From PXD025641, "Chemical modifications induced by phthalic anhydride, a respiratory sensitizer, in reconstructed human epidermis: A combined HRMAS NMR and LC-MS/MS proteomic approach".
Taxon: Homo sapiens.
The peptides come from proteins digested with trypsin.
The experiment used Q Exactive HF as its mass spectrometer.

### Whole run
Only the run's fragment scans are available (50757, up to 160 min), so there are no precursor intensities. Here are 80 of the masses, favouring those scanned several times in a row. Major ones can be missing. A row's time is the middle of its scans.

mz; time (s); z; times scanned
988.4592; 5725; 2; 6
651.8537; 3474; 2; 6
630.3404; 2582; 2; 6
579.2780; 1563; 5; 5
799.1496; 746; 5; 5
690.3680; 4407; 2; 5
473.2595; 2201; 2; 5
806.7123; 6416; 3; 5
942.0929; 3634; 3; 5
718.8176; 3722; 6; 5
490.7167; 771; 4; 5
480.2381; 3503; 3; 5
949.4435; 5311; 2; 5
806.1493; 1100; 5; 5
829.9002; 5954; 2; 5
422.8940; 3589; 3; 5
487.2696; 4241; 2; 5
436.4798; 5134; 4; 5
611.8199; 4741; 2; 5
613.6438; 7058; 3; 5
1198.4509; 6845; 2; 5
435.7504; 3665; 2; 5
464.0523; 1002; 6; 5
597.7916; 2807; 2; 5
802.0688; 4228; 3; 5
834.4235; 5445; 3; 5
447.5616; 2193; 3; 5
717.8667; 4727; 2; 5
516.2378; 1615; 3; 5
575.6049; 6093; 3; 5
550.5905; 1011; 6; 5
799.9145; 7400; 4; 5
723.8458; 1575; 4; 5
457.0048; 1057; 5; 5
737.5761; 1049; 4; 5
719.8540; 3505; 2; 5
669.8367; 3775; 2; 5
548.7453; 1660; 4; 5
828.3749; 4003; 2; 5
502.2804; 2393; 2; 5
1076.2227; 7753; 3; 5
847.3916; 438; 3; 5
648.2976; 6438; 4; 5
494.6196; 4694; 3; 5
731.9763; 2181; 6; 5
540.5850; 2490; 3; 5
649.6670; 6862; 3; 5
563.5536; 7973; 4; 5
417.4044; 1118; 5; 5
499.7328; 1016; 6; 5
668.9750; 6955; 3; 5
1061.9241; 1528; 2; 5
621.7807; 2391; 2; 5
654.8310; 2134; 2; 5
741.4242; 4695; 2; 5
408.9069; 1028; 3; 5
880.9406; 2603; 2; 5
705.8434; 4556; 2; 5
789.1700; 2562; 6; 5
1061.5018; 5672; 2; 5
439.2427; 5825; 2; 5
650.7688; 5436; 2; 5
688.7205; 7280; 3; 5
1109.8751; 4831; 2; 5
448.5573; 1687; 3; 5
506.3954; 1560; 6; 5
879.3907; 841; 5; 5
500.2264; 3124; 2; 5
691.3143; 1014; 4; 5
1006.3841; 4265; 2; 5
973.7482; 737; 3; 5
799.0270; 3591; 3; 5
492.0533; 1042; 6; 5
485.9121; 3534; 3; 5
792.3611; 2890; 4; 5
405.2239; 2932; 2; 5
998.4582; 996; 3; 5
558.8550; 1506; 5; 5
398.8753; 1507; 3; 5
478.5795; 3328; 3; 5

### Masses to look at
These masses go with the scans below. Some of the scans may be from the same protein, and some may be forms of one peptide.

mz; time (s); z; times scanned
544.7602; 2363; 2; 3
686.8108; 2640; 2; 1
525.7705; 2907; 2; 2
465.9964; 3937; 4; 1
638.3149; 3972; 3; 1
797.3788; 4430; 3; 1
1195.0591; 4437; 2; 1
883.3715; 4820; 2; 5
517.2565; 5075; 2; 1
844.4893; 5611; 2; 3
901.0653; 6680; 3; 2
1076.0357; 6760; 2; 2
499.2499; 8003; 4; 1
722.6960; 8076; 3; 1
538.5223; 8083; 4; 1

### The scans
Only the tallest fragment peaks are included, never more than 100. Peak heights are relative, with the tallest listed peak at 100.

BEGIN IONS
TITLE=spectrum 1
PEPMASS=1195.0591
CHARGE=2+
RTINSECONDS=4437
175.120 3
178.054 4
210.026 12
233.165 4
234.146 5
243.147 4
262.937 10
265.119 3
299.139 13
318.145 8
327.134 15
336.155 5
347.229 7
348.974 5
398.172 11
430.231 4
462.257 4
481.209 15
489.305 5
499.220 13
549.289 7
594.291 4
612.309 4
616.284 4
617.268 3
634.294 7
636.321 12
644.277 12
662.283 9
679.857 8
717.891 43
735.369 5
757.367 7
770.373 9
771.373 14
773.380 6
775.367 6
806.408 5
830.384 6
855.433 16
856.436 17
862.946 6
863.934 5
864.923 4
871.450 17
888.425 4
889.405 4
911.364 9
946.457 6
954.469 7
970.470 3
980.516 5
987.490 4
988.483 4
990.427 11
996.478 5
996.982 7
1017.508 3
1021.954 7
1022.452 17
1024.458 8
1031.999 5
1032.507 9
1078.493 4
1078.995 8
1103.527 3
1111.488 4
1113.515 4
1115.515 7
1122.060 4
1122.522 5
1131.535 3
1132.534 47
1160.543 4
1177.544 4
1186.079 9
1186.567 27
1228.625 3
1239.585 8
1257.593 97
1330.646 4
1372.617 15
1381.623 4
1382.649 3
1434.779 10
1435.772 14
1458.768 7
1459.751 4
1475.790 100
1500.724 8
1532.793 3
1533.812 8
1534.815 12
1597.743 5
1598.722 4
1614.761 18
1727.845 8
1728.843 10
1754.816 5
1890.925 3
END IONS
Proposed peptides:
- YYATYINKDPGLC[Carbamidomethyl]GHSSDISK | confident, 99%
From: Filaggrin (FLG, P20930)
Peak annotations: y2 at 234.15; int(NK) at 243.15; int(TY) at 265.12; a2 at 299.14; int(YAT-H2O) at 318.15; b2 at 327.13; int(YAT) at 336.16; y3 at 347.23; b3 at 398.17; y4 at 462.26; b4-H2O at 481.21; b4 at 499.22; y5 at 549.29; y6 at 636.32; b5-H2O at 644.28; b5 at 662.28; y7 at 773.38; b6 at 775.37; b7 at 889.41; y9 at 990.43; y18++ at 996.48; y18++ M+1 at 996.98; b8 at 1017.51; b18++ at 1021.95; y19++ at 1032.00; y19++ M+1 at 1032.51; b19++ at 1078.49; b19++ M+1 at 1079.00; y10 at 1103.53; b9-NH3 at 1115.52; b9 at 1132.53; y11 at 1160.54; y12-H2O at 1239.59; y12 at 1257.59; y13 at 1372.62; y14 at 1500.72; y15-NH3 at 1597.74; b14-H2O at 1598.72; y15 at 1614.76; y16 at 1727.85; y16 M+1 at 1728.84
Probable second peptide in the scan: NILDRQDPPSVVVTSHQAPGEK (2+), giving y4 at 430.23; b7 at 855.43; y9 at 954.47; b14 at 1534.82

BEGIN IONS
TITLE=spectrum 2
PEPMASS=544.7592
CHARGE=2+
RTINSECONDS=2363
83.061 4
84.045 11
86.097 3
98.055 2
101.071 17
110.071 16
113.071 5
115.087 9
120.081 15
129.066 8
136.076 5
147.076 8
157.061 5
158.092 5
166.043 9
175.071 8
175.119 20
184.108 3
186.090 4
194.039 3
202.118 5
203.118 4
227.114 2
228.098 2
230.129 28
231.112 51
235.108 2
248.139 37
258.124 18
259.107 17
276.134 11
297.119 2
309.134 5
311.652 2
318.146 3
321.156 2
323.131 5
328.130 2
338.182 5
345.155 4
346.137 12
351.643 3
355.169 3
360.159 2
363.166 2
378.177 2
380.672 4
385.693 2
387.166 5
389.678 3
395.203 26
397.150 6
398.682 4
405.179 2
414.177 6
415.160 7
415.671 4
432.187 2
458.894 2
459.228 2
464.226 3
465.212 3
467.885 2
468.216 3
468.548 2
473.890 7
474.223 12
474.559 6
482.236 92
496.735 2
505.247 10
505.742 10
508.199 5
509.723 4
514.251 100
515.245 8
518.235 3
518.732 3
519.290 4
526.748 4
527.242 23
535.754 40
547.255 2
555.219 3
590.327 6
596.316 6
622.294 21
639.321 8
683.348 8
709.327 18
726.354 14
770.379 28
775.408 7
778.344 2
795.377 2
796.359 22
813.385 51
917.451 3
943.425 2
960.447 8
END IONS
Proposed peptides:
- QFSSR[Deamidated]SGYR | fairly confident, 90%
From: Keratin, type II cytoskeletal 1 (KRT1, P04264) (or a close relative)
Peak annotations: imm Q-NH3 at 84.05; a1 at 101.07; imm F at 120.08; imm Y at 136.08; int(SS-CO) at 147.08; int(SS-H2O) at 157.06; y1-NH3 at 158.09; int(SS) at 175.07; y1 at 175.12; int(FS) at 235.11; a2 at 248.14; b2-H2O at 258.12; b2-NH3 at 259.11; b2 at 276.13; y5-NH3++ at 311.65; y2-NH3 at 321.16; y2 at 338.18; b3-H2O at 345.16; b3-NH3 at 346.14; y6-NH3++ at 355.17; b3 at 363.17; y3-NH3 at 378.18; y3 at 395.20; y7-NH3++ at 398.68; b4-H2O at 432.19; y4-H2O at 464.23; y4-NH3 at 465.21; y4 at 482.24; precursor-H2O++ at 535.75; y5-NH3 at 622.29; y5 at 639.32; y6-NH3 at 709.33; y6 at 726.35; y7-H2O at 795.38; y7-NH3 at 796.36; y7 at 813.39; y8-NH3 at 943.43; y8 at 960.45

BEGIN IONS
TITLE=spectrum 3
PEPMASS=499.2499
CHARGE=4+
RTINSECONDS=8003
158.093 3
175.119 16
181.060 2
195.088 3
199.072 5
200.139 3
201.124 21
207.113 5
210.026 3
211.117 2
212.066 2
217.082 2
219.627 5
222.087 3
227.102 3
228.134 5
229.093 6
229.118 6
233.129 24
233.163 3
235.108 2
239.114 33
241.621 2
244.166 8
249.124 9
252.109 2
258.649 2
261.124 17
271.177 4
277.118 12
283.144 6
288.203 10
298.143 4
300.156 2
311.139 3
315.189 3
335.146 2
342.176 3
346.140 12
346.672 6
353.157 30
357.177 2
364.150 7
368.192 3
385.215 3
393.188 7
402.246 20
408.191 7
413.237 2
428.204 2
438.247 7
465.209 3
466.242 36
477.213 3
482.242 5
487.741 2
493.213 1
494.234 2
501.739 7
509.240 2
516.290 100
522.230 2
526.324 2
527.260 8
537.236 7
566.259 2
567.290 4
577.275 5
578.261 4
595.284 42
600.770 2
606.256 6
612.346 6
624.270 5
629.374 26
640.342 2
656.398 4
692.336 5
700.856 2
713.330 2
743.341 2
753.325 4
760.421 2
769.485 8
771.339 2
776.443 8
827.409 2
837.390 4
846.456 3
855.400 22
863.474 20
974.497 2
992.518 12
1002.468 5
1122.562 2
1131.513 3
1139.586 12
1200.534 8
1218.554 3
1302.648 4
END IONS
Proposed peptides:
- THNLEPYFESFINNLR | confident, 99%
From: Keratin, type II cytoskeletal 1 (KRT1, P04264) (or a close relative)
Peak annotations: y1-NH3 at 158.09; y1 at 175.12; int(ES-H2O) at 199.07; int(NL-CO) at 200.14; int(SF-CO) at 207.11; a2 at 211.12; int(ES) at 217.08; int(EP) at 227.10; int(NL) at 228.13; int(NN) at 229.09; int(PY-CO) at 233.13; int(SF) at 235.11; b2 at 239.11; int(FE-CO) at 249.12; int(HN) at 252.11; y4++ at 258.65; int(PY) at 261.12; y2-NH3 at 271.18; int(FE) at 277.12; int(YF-CO) at 283.14; y2 at 288.20; b5++ at 298.14; int(YF) at 311.14; y5++ at 315.19; b3-H2O at 335.15; int(INN) at 342.18; int(FES-H2O) at 346.14; b6++ at 346.67; b3 at 353.16; int(NLE) at 357.18; int(FES) at 364.15; y3-NH3 at 385.22; y3 at 402.25; int(PYF) at 408.19; b7++ at 428.20; a4 at 438.25; b4 at 466.24; int(HNLE) at 494.23; b8++ at 501.74; y4 at 516.29; int(EPYF) at 537.24; b9++ at 566.26; a5 at 567.29; b5-H2O at 577.28; b5-NH3 at 578.26; b5 at 595.28; b10-H2O++ at 600.77; y5-NH3 at 612.35; int(PYFES) at 624.27; y5 at 629.37; b6 at 692.34; int(PYFESF) at 771.34; y6 at 776.44; a7 at 827.41; b7-H2O at 837.39; y7-NH3 at 846.46; b7 at 855.40; y7 at 863.47; y8-H2O at 974.50; y8 at 992.52; b8 at 1002.47; y9-NH3 at 1122.56; b9 at 1131.51; y9 at 1139.59; b10-H2O at 1200.53; b10 at 1218.55; y10 at 1302.65

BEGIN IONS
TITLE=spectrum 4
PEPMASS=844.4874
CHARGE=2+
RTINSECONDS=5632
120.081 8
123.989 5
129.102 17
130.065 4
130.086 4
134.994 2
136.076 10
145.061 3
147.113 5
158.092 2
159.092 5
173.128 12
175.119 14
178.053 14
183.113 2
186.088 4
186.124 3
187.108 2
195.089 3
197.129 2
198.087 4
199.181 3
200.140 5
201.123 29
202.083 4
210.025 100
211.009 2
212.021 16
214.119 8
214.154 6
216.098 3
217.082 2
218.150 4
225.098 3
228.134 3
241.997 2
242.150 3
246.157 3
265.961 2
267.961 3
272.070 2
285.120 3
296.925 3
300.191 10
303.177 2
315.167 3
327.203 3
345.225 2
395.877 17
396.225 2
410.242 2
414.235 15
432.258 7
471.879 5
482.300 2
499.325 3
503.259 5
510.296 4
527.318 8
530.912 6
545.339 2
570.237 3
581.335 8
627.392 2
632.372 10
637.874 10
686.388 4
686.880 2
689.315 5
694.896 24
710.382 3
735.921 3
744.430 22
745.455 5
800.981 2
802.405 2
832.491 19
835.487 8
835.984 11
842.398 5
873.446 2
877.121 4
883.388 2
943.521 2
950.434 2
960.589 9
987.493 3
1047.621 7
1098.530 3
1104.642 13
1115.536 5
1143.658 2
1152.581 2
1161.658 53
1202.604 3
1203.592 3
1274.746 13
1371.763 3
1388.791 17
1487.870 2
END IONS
Proposed peptides:
- SLVNLGGSKSISISVAR | confident, 99%
From: Keratin, type II cytoskeletal 1 (KRT1, P04264) (or a close relative)
Peak annotations: int(GS) at 145.06; y1-NH3 at 158.09; a2 at 173.13; y1 at 175.12; b2-H2O at 183.11; int(VN-CO) at 186.12; int(SV) at 187.11; int(NL-CO) at 200.14; b2 at 201.12; int(GGS) at 202.08; int(VN) at 214.12; int(NL) at 228.13; y2 at 246.16; b3 at 300.19; int(LGGS) at 315.17; int(LVN) at 327.20; y3 at 345.23; b4-H2O at 396.23; b4 at 414.24; y4 at 432.26; a5 at 499.33; b5-NH3 at 510.30; b5 at 527.32; y5 at 545.34; y12++ at 581.34; y6 at 632.37; y13++ at 637.87; y14-NH3++ at 686.39; y14++ at 694.90; b8-H2O at 710.38; y15-NH3++ at 735.92; y15++ at 744.43; y7 at 745.46; y16++ at 800.98; y8 at 832.49; precursor-H2O++ at 835.49; precursor-NH3++ at 835.98; b10 at 943.52; y9 at 960.59; y10 at 1047.62; y11 at 1104.64; y12 at 1161.66; y13 at 1274.75; y14-NH3 at 1371.76; y14 at 1388.79; y15 at 1487.87

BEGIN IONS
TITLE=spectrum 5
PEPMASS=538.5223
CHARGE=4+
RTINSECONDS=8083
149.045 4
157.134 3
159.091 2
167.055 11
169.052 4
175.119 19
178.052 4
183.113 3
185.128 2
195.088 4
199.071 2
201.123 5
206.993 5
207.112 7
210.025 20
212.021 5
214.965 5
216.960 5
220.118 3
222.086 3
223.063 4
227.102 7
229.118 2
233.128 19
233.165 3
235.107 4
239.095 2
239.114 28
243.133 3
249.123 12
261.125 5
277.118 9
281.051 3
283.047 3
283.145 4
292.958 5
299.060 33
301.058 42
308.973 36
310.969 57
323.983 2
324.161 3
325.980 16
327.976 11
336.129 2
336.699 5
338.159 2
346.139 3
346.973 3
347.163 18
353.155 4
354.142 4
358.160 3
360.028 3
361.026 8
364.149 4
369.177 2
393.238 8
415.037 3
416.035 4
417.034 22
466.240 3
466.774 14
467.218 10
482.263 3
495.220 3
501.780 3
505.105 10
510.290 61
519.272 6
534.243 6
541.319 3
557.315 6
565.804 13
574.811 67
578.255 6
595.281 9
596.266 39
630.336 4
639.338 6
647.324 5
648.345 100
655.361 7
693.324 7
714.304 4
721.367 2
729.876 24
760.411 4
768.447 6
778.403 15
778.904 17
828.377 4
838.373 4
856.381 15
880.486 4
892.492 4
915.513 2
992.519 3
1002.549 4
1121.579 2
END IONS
Proposed peptides:
- THN[Deamidated]LEPYFESFINNLRR | fairly confident, 95%
From: Keratin, type II cytoskeletal 1 (KRT1, P04264) (or a close relative)
Peak annotations: y1 at 175.12; int(N[Deamidated]L-CO) at 201.12; int(SF-CO) at 207.11; int(EP) at 227.10; int(N[Deamidated]L) at 229.12; int(SF) at 235.11; b2 at 239.11; int(LE) at 243.13; int(FE-CO) at 249.12; int(FE) at 277.12; b3-H2O at 336.13; y5++ at 336.70; b6-H2O++ at 338.16; int(FES-H2O) at 346.14; b6++ at 347.16; b3 at 354.14; int(N[Deamidated]LE) at 358.16; int(FES) at 364.15; y6++ at 393.24; y7++ at 466.77; int(HN[Deamidated]LE) at 495.22; y8-NH3++ at 501.78; y8++ at 510.29; y12+++ at 519.27; y4-NH3 at 541.32; y9-H2O++ at 565.80; y9++ at 574.81; b5-H2O at 578.26; b5 at 596.27; y10-H2O++ at 639.34; y10++ at 648.35; y5-NH3 at 655.36; b6 at 693.32; y11-NH3++ at 721.37; y11++ at 729.88; y6-NH3 at 768.45; y12++ at 778.40; y12++ M+1 at 778.90; b7-H2O at 838.37; b7 at 856.38; y7-NH3 at 915.51; y8-NH3 at 1002.55

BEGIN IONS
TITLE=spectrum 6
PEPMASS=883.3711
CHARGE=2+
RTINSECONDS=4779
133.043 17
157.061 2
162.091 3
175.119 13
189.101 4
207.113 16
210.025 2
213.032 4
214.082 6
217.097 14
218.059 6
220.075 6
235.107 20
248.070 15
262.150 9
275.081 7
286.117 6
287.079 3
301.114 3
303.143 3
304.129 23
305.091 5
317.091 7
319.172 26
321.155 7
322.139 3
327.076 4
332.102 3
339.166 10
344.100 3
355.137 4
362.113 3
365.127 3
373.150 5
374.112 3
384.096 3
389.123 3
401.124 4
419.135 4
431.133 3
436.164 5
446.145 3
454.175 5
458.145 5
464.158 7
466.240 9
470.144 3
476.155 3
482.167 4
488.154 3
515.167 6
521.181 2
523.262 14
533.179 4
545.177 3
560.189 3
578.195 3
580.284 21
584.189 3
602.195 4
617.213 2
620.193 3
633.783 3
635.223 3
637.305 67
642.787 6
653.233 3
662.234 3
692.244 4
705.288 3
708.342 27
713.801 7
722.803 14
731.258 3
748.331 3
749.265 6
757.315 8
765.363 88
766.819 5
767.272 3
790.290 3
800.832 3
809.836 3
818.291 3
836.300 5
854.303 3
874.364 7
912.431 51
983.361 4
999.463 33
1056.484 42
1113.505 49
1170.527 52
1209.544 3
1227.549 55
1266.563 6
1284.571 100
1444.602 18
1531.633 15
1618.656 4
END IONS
Proposed peptides:
- FSSC[Carbamidomethyl]GGGGGSFGAGGGFGSR | confident, 99%
From: Keratin, type II cytoskeletal 1 (KRT1, P04264) (or a close relative)
Peak annotations: imm C(cam) at 133.04; y1 at 175.12; a2 at 207.11; b2-H2O at 217.10; int(C[Carbamidomethyl]G) at 218.06; int(SC[Carbamidomethyl]-CO) at 220.08; b2 at 235.11; int(SC[Carbamidomethyl]) at 248.07; y2 at 262.15; int(C[Carbamidomethyl]GG) at 275.08; int(SC[Carbamidomethyl]G-H2O) at 287.08; b3-H2O at 304.13; int(SC[Carbamidomethyl]G) at 305.09; y3 at 319.17; b3 at 322.14; int(C[Carbamidomethyl]GGG) at 332.10; int(SC[Carbamidomethyl]GG) at 362.11; a4 at 454.18; b4-H2O at 464.16; y4 at 466.24; b4 at 482.17; b5-H2O at 521.18; y5 at 523.26; y6 at 580.28; y16-H2O++ at 633.78; b7-H2O at 635.22; y7 at 637.31; y16++ at 642.79; b7 at 653.23; b8-H2O at 692.24; y8 at 708.34; y17-H2O++ at 713.80; y17++ at 722.80; y9-NH3 at 748.33; b9-H2O at 749.27; y18-H2O++ at 757.32; y9 at 765.36; b9 at 767.27; y19-H2O++ at 800.83; y19++ at 809.84; b10-H2O at 836.30; b10 at 854.30; precursor-H2O++ at 874.36; y10 at 912.43; b11-H2O at 983.36; y11 at 999.46; y12 at 1056.48; y13 at 1113.51; y14 at 1170.53; y15-H2O at 1209.54; y15 at 1227.55; y16-H2O at 1266.56; y16 at 1284.57; y17 at 1444.60; y18 at 1531.63; y19 at 1618.66

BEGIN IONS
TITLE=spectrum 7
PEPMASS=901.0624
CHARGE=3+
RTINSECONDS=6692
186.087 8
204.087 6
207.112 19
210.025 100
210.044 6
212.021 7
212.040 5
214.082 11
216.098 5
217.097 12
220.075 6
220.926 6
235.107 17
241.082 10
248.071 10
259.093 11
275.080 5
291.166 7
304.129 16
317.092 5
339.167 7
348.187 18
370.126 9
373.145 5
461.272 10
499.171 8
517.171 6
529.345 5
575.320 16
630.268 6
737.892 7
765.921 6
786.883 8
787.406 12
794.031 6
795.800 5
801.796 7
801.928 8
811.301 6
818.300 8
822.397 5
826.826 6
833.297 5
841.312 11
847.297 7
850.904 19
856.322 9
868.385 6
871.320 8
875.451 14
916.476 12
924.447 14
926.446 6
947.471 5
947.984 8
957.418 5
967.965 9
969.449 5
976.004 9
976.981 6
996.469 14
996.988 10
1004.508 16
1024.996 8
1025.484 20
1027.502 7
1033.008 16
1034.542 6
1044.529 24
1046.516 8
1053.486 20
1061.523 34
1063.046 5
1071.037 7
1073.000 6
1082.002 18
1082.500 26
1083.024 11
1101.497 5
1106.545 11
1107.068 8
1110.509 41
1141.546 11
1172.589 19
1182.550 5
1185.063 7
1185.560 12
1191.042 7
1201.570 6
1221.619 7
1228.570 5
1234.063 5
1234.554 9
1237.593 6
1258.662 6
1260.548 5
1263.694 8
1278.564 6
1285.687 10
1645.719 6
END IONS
Proposed peptides:
- FSSC[Carbamidomethyl]GGGGGSFGAGGGFGS[Phospho]RSLVNLGGSK | tentative, 50%
- FSSC[Carbamidomethyl]GGGGGSFGAGGGFGSRS[Phospho]LVNLGGSK | tentative, 45%
From: Keratin, type II cytoskeletal 1 (KRT1, P04264) (or a close relative)
Peak annotations under the best match: int(GAG) at 186.09; a2 at 207.11; b2-H2O at 217.10; int(SC[Carbamidomethyl]-CO) at 220.08; b2 at 235.11; int(SC[Carbamidomethyl]) at 248.07; int(C[Carbamidomethyl]GG) at 275.08; y3 at 291.17; b3-H2O at 304.13; y4 at 348.19; y5 at 461.27; y6 at 575.32; y16-H3PO4++ at 737.89; y16++ at 786.88; y18-H3PO4++ at 801.93; y17++ at 822.40; y18++ at 850.90; y19-H3PO4++ at 875.45; y19++ at 924.45; y21-H3PO4++ at 947.47; y20++ at 967.97; y22-H3PO4++ at 976.00; y21++ at 996.47; y23-H3PO4++ at 1004.51; y22++ at 1025.00; y24-H3PO4++ at 1033.01; y23++ at 1053.49; y25-H3PO4++ at 1061.52; y24-H2O++ at 1073.00; y24++ at 1082.00; y24++ M+1 at 1082.50; y25-H2O++ at 1101.50; y25++ at 1110.51; y26-H3PO4++ at 1141.55; y27-H3PO4++ at 1185.06; b27-H3PO4++ at 1185.56; y28-H3PO4++ at 1228.57; y27++ at 1234.06; y27++ M+1 at 1234.55; y12-NH3 at 1237.59

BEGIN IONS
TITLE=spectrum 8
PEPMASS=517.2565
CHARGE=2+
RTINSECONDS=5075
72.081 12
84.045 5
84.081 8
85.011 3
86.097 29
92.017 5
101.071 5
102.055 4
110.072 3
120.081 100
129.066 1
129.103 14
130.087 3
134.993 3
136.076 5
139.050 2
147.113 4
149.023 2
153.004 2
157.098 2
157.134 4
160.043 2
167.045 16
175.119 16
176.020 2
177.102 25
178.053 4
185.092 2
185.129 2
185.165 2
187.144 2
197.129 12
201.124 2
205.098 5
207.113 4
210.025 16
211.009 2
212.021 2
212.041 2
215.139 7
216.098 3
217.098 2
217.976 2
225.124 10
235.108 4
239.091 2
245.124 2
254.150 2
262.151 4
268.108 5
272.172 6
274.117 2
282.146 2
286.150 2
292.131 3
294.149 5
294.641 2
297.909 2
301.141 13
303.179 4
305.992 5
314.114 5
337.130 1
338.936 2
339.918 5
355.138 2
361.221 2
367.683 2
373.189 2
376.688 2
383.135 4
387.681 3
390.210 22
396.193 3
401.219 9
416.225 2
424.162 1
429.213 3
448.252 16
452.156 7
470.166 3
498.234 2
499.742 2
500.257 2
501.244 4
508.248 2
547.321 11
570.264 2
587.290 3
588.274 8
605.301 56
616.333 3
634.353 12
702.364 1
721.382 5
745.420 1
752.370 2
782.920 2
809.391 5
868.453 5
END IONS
Proposed peptides:
- [Gln->pyro-Glu]-QLGFSQSQR | confident, 99%
From: Filaggrin (FLG, P20930)
Peak annotations: a1 at 84.05; imm L/I at 86.10; imm Q at 101.07; imm F at 120.08; y1 at 175.12; int(GF-CO) at 177.10; a2 at 197.13; int(GF) at 205.10; b2-H2O at 207.11; int(SQ) at 216.10; int(FS-H2O) at 217.10; b2 at 225.12; int(FS) at 235.11; a3 at 254.15; int(GFS-H2O) at 274.12; b3 at 282.15; y2-NH3 at 286.15; int(GFS) at 292.13; y5-H2O++ at 294.15; y5-NH3++ at 294.64; y2 at 303.18; y6-H2O++ at 367.68; y6++ at 376.69; y3 at 390.21; y7-H2O++ at 396.19; a4 at 401.22; b4 at 429.21; b5-H2O at 498.23; y4-H2O at 500.26; y4-NH3 at 501.24; precursor-H2O++ at 508.25; y5-H2O at 587.29; y5-NH3 at 588.27; y5 at 605.30; y6 at 752.37; y7 at 809.39

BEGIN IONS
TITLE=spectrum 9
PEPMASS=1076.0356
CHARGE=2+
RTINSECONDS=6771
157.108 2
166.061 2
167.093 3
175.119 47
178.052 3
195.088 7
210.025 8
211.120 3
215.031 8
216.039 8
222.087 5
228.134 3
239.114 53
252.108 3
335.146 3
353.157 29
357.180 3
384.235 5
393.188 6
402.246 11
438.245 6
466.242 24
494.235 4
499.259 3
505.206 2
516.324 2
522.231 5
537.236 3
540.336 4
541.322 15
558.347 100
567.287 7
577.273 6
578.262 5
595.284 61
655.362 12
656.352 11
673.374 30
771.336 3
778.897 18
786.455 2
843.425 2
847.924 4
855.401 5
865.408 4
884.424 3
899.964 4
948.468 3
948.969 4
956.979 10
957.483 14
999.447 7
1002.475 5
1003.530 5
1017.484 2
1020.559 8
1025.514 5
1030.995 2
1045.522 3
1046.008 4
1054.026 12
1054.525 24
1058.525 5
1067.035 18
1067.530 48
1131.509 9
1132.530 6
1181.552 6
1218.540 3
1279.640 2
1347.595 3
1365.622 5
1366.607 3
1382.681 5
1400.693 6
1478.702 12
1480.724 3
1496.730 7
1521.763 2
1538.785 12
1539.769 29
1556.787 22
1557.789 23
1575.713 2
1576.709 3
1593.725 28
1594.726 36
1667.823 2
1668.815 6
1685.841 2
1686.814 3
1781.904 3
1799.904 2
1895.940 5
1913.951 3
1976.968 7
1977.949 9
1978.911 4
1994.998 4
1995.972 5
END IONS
Relative to scan 3, this peptide measures about 157.09 Da heavier. The peaks in common include scan 3's b3, b4, b5, b7, b8, b9, b10 and y1. Moved by the same mass: scan 3's y4 to 673.37 (y5 here), y5 to 786.46 (y6 here), y7 to 1020.56 (y8 here).
Proposed peptides:
- THNLEPYFESFIN[Deamidated]NLRR | confident, 99%
From: Keratin, type II cytoskeletal 1 (KRT1, P04264) (or a close relative)
Peak annotations: y1-H2O at 157.11; y1 at 175.12; a2 at 211.12; int(NL) at 228.13; b2 at 239.11; int(HN) at 252.11; b3-H2O at 335.15; b3 at 353.16; int(NLE) at 357.18; int(NLR) at 384.24; a4 at 438.25; b4 at 466.24; int(HNLE) at 494.24; int(N[Deamidated]NLR) at 499.26; int(EPYF) at 537.24; y4-H2O at 540.34; y4-NH3 at 541.32; y4 at 558.35; a5 at 567.29; b5-H2O at 577.27; b5-NH3 at 578.26; b5 at 595.28; y5-NH3 at 656.35; y5 at 673.37; int(PYFESF) at 771.34; y12++ at 778.90; y6 at 786.46; y13++ at 843.43; b7 at 855.40; y14++ at 899.96; y15-NH3++ at 948.47; y15-NH3++ M+1 at 948.97; y15++ at 956.98; y15++ M+1 at 957.48; b8 at 1002.48; y8-NH3 at 1003.53; y8 at 1020.56; y16++ at 1025.51; precursor-H2O++ at 1067.04; precursor-NH3++ at 1067.53; b9 at 1131.51; b10 at 1218.54; y10-NH3 at 1279.64; b11-H2O at 1347.60; b11 at 1365.62; b12 at 1478.70; y12-H2O at 1538.79; y12-NH3 at 1539.77; y12 at 1556.79; y12 M+1 at 1557.79; b13-H2O at 1575.71; b13-NH3 at 1576.71; b13 at 1593.73; b13 M+1 at 1594.73; y13-H2O at 1667.82; y13-NH3 at 1668.82; y13 at 1685.84; y14-NH3 at 1781.90; y15-NH3 at 1895.94; b16 at 1976.97

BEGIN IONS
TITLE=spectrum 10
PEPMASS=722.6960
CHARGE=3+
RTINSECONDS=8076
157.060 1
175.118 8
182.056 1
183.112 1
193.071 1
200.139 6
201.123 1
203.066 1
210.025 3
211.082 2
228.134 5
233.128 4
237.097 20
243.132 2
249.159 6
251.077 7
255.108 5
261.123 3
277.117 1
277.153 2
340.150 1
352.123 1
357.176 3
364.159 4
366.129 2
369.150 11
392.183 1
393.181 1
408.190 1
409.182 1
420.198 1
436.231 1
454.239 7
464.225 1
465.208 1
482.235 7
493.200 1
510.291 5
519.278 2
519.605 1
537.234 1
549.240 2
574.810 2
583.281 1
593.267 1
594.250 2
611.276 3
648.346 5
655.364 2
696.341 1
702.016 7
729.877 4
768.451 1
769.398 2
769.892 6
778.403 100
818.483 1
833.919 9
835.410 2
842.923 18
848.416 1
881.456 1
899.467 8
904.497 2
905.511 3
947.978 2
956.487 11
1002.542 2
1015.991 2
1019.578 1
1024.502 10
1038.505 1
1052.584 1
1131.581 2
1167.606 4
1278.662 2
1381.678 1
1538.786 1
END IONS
Relative to scan 5, this peptide measures about 15.01 Da heavier. Shared peaks include that scan's y1, y8++, y9++, y10++, y11++ and y12++. Moved by the same mass: scan 5's b3 to 369.15, b5 to 611.28.
Proposed peptides:
- TH[Oxidation]NLEPYFESFINNLRR | leaning, 75%
From: Keratin, type II cytoskeletal 1 (KRT1, P04264) (or a close relative), if the peptide is right
Peak annotations: y1 at 175.12; int(NL-CO) at 200.14; int(NL) at 228.13; int(PY-CO) at 233.13; b2-H2O at 237.10; int(LE) at 243.13; b2 at 255.11; int(PY) at 261.12; int(FE) at 277.12; b3-NH3 at 352.12; int(NLE) at 357.18; b3 at 369.15; int(PYF) at 408.19; a4 at 454.24; b4-H2O at 464.23; b4-NH3 at 465.21; b4 at 482.24; y8++ at 510.29; int(EPYF) at 537.23; y9++ at 574.81; a5 at 583.28; b5-H2O at 593.27; b5-NH3 at 594.25; b5 at 611.28; y10++ at 648.35; y5-NH3 at 655.36; y11++ at 729.88; y6-NH3 at 768.45; y12-H2O++ at 769.40; y12-NH3++ at 769.89; y12++ at 778.40; y13-H2O++ at 833.92; y13++ at 842.92; y14++ at 899.47; y15-NH3++ at 947.98; y15++ at 956.49; y8-NH3 at 1002.54; y8 at 1019.58; y16-NH3++ at 1024.50; y9-NH3 at 1131.58; y10-NH3 at 1278.66

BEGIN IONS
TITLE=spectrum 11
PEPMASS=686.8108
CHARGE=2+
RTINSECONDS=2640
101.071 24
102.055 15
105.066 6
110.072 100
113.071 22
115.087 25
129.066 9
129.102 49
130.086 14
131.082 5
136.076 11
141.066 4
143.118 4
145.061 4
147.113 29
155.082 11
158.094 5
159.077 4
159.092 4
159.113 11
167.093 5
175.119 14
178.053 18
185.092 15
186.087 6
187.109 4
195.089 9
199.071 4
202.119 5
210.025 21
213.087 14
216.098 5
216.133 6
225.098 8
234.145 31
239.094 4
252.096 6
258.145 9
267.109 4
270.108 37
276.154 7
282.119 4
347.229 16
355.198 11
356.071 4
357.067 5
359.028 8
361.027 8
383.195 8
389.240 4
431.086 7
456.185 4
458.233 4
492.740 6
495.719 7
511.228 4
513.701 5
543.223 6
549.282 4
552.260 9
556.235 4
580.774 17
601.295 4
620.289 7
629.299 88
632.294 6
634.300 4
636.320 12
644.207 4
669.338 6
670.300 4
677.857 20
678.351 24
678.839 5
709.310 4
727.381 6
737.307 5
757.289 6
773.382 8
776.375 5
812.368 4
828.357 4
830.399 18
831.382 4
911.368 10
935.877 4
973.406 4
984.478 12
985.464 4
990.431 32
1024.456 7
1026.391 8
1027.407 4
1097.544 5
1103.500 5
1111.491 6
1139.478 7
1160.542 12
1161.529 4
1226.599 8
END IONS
Against scan 1, the neutral mass is about 1016.50 Da lighter. The peaks in common include that scan's y2, y3, y5, y6, y7, y9 and y11. Shifted by that mass, divided by the ion's charge: that scan's b18++ to 513.70 (b10++ here).
Proposed peptides:
- DPGLC[Carbamidomethyl]GHSSDISK | confident, 99%
From: Filaggrin (FLG, P20930)
Peak annotations: imm H at 110.07; y1-H2O at 129.10; y1-NH3 at 130.09; y1 at 147.11; int(PG) at 155.08; int(GH-CO) at 167.09; a2 at 185.09; int(GH) at 195.09; b2 at 213.09; y2-H2O at 216.13; int(HS) at 225.10; y2 at 234.15; b3-H2O at 252.10; b3 at 270.11; int(GHS) at 282.12; y3 at 347.23; a4 at 355.20; b4 at 383.20; b9++ at 456.19; y9++ at 495.72; b10++ at 513.70; b5 at 543.22; y5 at 549.28; y10++ at 552.26; y11++ at 580.77; y12-H2O++ at 620.29; y12++ at 629.30; y6 at 636.32; a7 at 709.31; b7 at 737.31; y7 at 773.38; y8 at 830.40; b9 at 911.37; y9-NH3 at 973.41; y9 at 990.43; b10 at 1026.39; a11 at 1111.49; b11 at 1139.48; y11 at 1160.54

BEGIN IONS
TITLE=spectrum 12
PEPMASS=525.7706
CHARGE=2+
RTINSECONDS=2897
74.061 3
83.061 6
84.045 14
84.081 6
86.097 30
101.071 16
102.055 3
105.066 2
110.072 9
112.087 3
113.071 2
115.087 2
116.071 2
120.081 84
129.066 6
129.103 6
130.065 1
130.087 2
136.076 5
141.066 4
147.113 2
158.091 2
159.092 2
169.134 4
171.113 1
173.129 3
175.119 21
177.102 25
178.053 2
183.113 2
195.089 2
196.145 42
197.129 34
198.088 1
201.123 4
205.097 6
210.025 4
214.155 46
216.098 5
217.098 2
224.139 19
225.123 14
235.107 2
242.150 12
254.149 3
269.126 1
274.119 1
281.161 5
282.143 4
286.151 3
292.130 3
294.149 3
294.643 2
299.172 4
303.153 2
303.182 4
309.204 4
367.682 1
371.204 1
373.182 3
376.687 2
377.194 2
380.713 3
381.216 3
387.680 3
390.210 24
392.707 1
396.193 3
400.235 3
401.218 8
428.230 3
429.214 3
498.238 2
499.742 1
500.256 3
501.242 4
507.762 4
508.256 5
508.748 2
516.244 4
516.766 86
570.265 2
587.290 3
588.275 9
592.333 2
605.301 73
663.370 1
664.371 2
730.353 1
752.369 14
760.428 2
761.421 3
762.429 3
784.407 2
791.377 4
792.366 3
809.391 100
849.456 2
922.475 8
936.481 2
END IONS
Compared with scan 8, this peptide measures about 17.03 Da heavier. Recurring here: that scan's y1, y3, y5, y6, y6++ and y7. Shifted by that mass: scan 8's b2 to 242.15, b3 to 299.17.
Proposed peptides:
- QLGFSQSQR | confident, 99%
From: Filaggrin (FLG, P20930)
Peak annotations: imm Q-NH3 at 84.05; imm L/I at 86.10; a1 at 101.07; imm R-NH3 at 112.09; imm F at 120.08; y1-NH3 at 158.09; int(LG) at 171.11; y1 at 175.12; int(GF-CO) at 177.10; int(SQ-H2O) at 198.09; int(GF) at 205.10; a2 at 214.16; int(SQ) at 216.10; int(FS-H2O) at 217.10; b2-H2O at 224.14; b2-NH3 at 225.12; int(FS) at 235.11; b2 at 242.15; int(GFS-H2O) at 274.12; b3-H2O at 281.16; b3-NH3 at 282.14; y2-NH3 at 286.15; int(GFS) at 292.13; y5-H2O++ at 294.15; y5-NH3++ at 294.64; b3 at 299.17; y5++ at 303.15; y6-H2O++ at 367.68; y3-NH3 at 373.18; y6++ at 376.69; y3 at 390.21; y7-H2O++ at 396.19; b4-H2O at 428.23; b4-NH3 at 429.21; y4-H2O at 500.26; y4-NH3 at 501.24; b5-NH3 at 516.24; precursor-H2O++ at 516.77; y5-H2O at 587.29; y5-NH3 at 588.28; y5 at 605.30; b7-H2O at 730.35; y6 at 752.37; y7-H2O at 791.38; y7-NH3 at 792.37; y7 at 809.39; y8 at 922.48

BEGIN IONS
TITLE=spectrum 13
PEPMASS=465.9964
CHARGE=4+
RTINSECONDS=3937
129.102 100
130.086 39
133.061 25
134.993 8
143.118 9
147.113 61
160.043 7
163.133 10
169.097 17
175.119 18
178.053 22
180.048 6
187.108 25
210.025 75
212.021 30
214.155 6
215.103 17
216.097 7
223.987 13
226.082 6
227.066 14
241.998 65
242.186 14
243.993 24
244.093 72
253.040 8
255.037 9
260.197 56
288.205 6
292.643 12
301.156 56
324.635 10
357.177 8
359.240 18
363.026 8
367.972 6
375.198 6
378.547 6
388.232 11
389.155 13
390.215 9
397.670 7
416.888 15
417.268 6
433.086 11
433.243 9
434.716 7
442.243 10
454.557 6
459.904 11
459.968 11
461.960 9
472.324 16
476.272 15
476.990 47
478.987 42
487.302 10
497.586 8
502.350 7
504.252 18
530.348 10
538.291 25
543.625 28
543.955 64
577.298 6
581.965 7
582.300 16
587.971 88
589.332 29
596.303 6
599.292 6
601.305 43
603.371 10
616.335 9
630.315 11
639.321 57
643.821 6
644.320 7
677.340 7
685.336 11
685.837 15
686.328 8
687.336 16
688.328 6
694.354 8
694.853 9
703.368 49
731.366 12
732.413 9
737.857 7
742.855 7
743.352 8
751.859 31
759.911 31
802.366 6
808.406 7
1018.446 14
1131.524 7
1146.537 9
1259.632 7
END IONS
Proposed peptides:
- VDQLKSDQSRLDSELK | confident, 99%
From: Keratin, type II cytoskeletal 1 (KRT1, P04264) (or a close relative)
Peak annotations: y1-H2O at 129.10; y1-NH3 at 130.09; y1 at 147.11; a2 at 187.11; b2 at 215.10; y2-H2O at 242.19; y2 at 260.20; int(DQL) at 357.18; y4 at 476.27; y9++ at 538.29; y15+++ at 587.97; y11-H2O++ at 630.32; y11++ at 639.32; y12-NH3++ at 694.85; y12++ at 703.37; y13++ at 759.91; y11-H2O at 1259.63

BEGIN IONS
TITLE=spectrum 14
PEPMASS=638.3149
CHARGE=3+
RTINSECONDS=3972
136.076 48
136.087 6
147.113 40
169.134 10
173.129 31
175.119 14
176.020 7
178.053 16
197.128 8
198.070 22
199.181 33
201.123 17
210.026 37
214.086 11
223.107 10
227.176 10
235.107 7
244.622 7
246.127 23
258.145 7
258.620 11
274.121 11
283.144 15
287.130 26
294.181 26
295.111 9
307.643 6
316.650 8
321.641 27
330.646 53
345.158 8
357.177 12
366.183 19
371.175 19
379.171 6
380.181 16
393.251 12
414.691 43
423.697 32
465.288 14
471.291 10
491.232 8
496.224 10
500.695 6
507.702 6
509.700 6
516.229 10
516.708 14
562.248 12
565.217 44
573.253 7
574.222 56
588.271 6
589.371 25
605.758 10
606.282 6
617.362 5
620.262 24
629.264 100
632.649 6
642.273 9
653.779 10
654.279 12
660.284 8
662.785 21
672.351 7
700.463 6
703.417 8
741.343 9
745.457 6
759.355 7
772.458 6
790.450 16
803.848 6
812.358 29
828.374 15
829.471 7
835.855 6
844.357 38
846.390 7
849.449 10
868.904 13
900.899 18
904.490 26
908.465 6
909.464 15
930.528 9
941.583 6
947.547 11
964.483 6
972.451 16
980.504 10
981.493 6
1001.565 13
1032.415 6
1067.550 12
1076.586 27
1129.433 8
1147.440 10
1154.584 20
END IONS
Proposed peptides:
- [Delta:H(2)C(2)]-HSQHGSVSYNSNPVVFK | tentative, 55%
From: Filaggrin (FLG, P20930), if the peptide is right
Peak annotations: imm Y at 136.08; a1 at 136.09; y1 at 147.11; y3++ at 197.13; b4++ at 258.62; b5++ at 287.13; y2 at 294.18; b6-H2O++ at 321.64; b6++ at 330.65; b7-H2O++ at 371.18; b3 at 379.17; b7++ at 380.18; y3 at 393.25; b8-H2O++ at 414.69; b8++ at 423.70; b9-H2O++ at 496.22; b4 at 516.23; b10++ at 562.25; b5 at 573.25; y5 at 589.37; b6-H2O at 642.27; b12-H2O++ at 653.78; b12-NH3++ at 654.28; b6 at 660.28; b12++ at 662.79; y6 at 703.42; b7-H2O at 741.34; b7 at 759.36; y7 at 790.45; b8-H2O at 828.37; b8 at 846.39; y8 at 904.49; y9 at 1067.55; y10 at 1154.58

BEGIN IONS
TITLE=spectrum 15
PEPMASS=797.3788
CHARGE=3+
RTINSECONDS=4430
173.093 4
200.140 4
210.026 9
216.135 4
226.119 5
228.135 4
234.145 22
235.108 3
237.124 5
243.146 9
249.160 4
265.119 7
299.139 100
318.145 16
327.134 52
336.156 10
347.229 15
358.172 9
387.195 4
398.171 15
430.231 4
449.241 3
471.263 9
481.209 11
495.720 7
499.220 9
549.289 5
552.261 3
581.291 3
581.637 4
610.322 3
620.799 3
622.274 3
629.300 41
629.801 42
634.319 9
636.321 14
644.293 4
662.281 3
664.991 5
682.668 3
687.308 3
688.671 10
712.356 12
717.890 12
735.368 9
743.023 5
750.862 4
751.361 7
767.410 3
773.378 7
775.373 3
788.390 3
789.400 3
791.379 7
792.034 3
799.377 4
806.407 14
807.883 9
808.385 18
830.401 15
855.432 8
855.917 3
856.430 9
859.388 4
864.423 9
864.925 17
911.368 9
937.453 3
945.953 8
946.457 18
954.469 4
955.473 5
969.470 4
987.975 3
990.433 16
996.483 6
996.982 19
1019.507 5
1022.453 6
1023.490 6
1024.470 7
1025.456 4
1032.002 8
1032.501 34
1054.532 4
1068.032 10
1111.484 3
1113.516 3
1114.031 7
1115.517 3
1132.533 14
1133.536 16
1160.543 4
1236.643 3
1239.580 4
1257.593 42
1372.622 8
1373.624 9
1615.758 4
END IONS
Proposed peptides:
- YYATYINKDPGLC[Carbamidomethyl]GHSSDISK as its M+1 isotope | confident, 99%
From: Filaggrin (FLG, P20930)
Peak annotations: int(AT) at 173.09; int(IN-CO) at 200.14; y2-H2O at 216.14; int(IN) at 228.14; y2 at 234.15; int(YA) at 235.11; int(TY-CO) at 237.12; int(NK) at 243.15; int(TY) at 265.12; a2 at 299.14; int(YAT-H2O) at 318.15; b2 at 327.13; int(YAT) at 336.16; y3 at 347.23; int(NKD) at 358.17; y7++ at 387.20; b3 at 398.17; int(ATYI) at 449.24; b4-H2O at 481.21; y9++ at 495.72; b4 at 499.22; y5 at 549.29; y10++ at 552.26; int(PGLC[Carbamidomethyl]GH) at 622.27; y12++ at 629.30; y12++ M+1 at 629.80; y6 at 636.32; b5 at 662.28; y14++ at 750.86; y14++ M+1 at 751.36; y7 at 773.38; b6 at 775.37; y15++ at 807.88; y15++ M+1 at 808.39; y8 at 830.40; y16-NH3++ at 855.92; y16++ at 864.42; y16++ M+1 at 864.93; y17++ at 945.95; y17++ M+1 at 946.46; y18-NH3++ at 987.98; y9 at 990.43; y18++ at 996.48; y18++ M+1 at 996.98; y19-NH3++ at 1023.49; y19++ at 1032.00; y19++ M+1 at 1032.50; b9-NH3 at 1115.52; b9 at 1132.53; b9 M+1 at 1133.54; y11 at 1160.54; y12-H2O at 1239.58; y12 at 1257.59; y13 at 1372.62; y13 M+1 at 1373.62

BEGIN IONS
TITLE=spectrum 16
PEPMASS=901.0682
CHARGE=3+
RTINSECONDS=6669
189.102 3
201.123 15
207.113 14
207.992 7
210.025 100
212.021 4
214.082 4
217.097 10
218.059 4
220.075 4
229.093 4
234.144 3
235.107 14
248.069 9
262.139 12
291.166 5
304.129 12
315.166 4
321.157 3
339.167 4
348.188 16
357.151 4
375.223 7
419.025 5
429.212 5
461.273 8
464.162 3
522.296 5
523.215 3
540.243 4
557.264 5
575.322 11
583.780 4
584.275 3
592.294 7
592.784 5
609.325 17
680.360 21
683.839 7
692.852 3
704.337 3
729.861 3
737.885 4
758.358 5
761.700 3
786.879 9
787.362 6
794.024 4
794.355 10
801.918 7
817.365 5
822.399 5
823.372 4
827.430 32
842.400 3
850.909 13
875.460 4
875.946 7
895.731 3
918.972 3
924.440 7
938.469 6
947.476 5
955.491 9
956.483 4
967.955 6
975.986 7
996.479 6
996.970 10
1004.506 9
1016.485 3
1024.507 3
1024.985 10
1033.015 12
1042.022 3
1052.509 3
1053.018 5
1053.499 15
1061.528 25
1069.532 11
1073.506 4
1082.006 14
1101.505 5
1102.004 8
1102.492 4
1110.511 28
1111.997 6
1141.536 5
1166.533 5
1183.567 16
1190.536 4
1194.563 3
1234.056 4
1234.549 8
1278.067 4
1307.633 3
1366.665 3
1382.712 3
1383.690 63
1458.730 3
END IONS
Compared with scan 6, this peptide measures about 935.46 Da heavier. Shared peaks include that scan's b2. Moved by the same mass, divided by the ion's charge: that scan's y5 to 1458.73 (y14 here), y16++ to 1110.51 (y25++ here), y17++ to 1190.54 (y26++ here).
Proposed peptides:
- FSSC[Carbamidomethyl]GGGGGSFGAGGGFGSRS[Phospho]LVNLGGSK | tentative, 55%
- FSSC[Carbamidomethyl]GGGGGSFGAGGGFGS[Phospho]RSLVNLGGSK | tentative, 40%
From: Keratin, type II cytoskeletal 1 (KRT1, P04264) (or a close relative)
Peak annotations under the best match: a2 at 207.11; b2-H2O at 217.10; int(C[Carbamidomethyl]G) at 218.06; int(SC[Carbamidomethyl]-CO) at 220.08; int(GGGG) at 229.09; y2 at 234.14; b2 at 235.11; int(SC[Carbamidomethyl]) at 248.07; y3 at 291.17; b3-H2O at 304.13; int(LGGS) at 315.17; y4 at 348.19; y5 at 461.27; b4-H2O at 464.16; y6 at 575.32; y14++ at 729.86; y16-H3PO4++ at 737.89; y15++ at 758.36; y16++ at 786.88; y26+++ at 794.02; y26+++ M+1 at 794.36; y18-H3PO4++ at 801.92; y17++ at 822.40; y18-NH3++ at 842.40; y18++ at 850.91; y19-H3PO4++ at 875.46; y20-H3PO4++ at 918.97; y19++ at 924.44; y21-H3PO4++ at 947.48; y20++ at 967.96; y22-H3PO4++ at 975.99; y21++ at 996.48; y23-H3PO4++ at 1004.51; y22-NH3++ at 1016.49; y22++ at 1024.99; y24-H3PO4++ at 1033.02; y23++ at 1053.50; y25-H3PO4++ at 1061.53; y24-NH3++ at 1073.51; y24++ at 1082.01; y25-H2O++ at 1101.51; y25-NH3++ at 1102.00; y25++ at 1110.51; y26-H3PO4++ at 1141.54; y26++ at 1190.54; y27++ at 1234.06; b27++ at 1234.55; b28++ at 1278.07; y13-H2O at 1383.69; y14 at 1458.73

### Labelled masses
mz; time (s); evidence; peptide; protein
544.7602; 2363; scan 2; QFSSR[Deamidated]SGYR; KRT1 (or a close relative)
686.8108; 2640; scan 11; DPGLC[Carbamidomethyl]GHSSDISK; FLG
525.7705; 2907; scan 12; QLGFSQSQR; FLG
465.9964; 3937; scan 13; VDQLKSDQSRLDSELK; KRT1 (or a close relative)
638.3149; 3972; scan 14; [Delta:H(2)C(2)]-HSQHGSVSYNSNPVVFK (uncertain); FLG, if the peptide is right
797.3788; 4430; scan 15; YYATYINKDPGLC[Carbamidomethyl]GHSSDISK as its M+1 isotope; FLG
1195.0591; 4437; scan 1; YYATYINKDPGLC[Carbamidomethyl]GHSSDISK; FLG
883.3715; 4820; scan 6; FSSC[Carbamidomethyl]GGGGGSFGAGGGFGSR; KRT1 (or a close relative)
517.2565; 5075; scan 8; [Gln->pyro-Glu]-QLGFSQSQR; FLG
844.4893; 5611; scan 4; SLVNLGGSKSISISVAR; KRT1 (or a close relative)
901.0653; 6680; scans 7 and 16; FSSC[Carbamidomethyl]GGGGGSFGAGGGFGSRS[Phospho]LVNLGGSK (site uncertain); KRT1 (or a close relative)
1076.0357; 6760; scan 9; THNLEPYFESFIN[Deamidated]NLRR; KRT1 (or a close relative)
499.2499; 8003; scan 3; THNLEPYFESFINNLR; KRT1 (or a close relative)
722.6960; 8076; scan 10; TH[Oxidation]NLEPYFESFINNLRR (uncertain); KRT1 (or a close relative), if the peptide is right
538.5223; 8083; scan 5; THN[Deamidated]LEPYFESFINNLRR; KRT1 (or a close relative)

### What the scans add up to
- Scans 1, 8, 11, 12 and 15: 3 peptides of Filaggrin (FLG, P20930). These scans cover residues 4027-4056 of its 4061 residues. Scan 14 may belong here too.
- Scans 2, 3, 4, 5, 6, 7, 9, 13 and 16: 7 peptides of Keratin, type II cytoskeletal 1 (KRT1, P04264). These scans cover residues 4-12, 46-82, 224-240 and 242-257 of its 644 residues. Scan 10 may belong here too.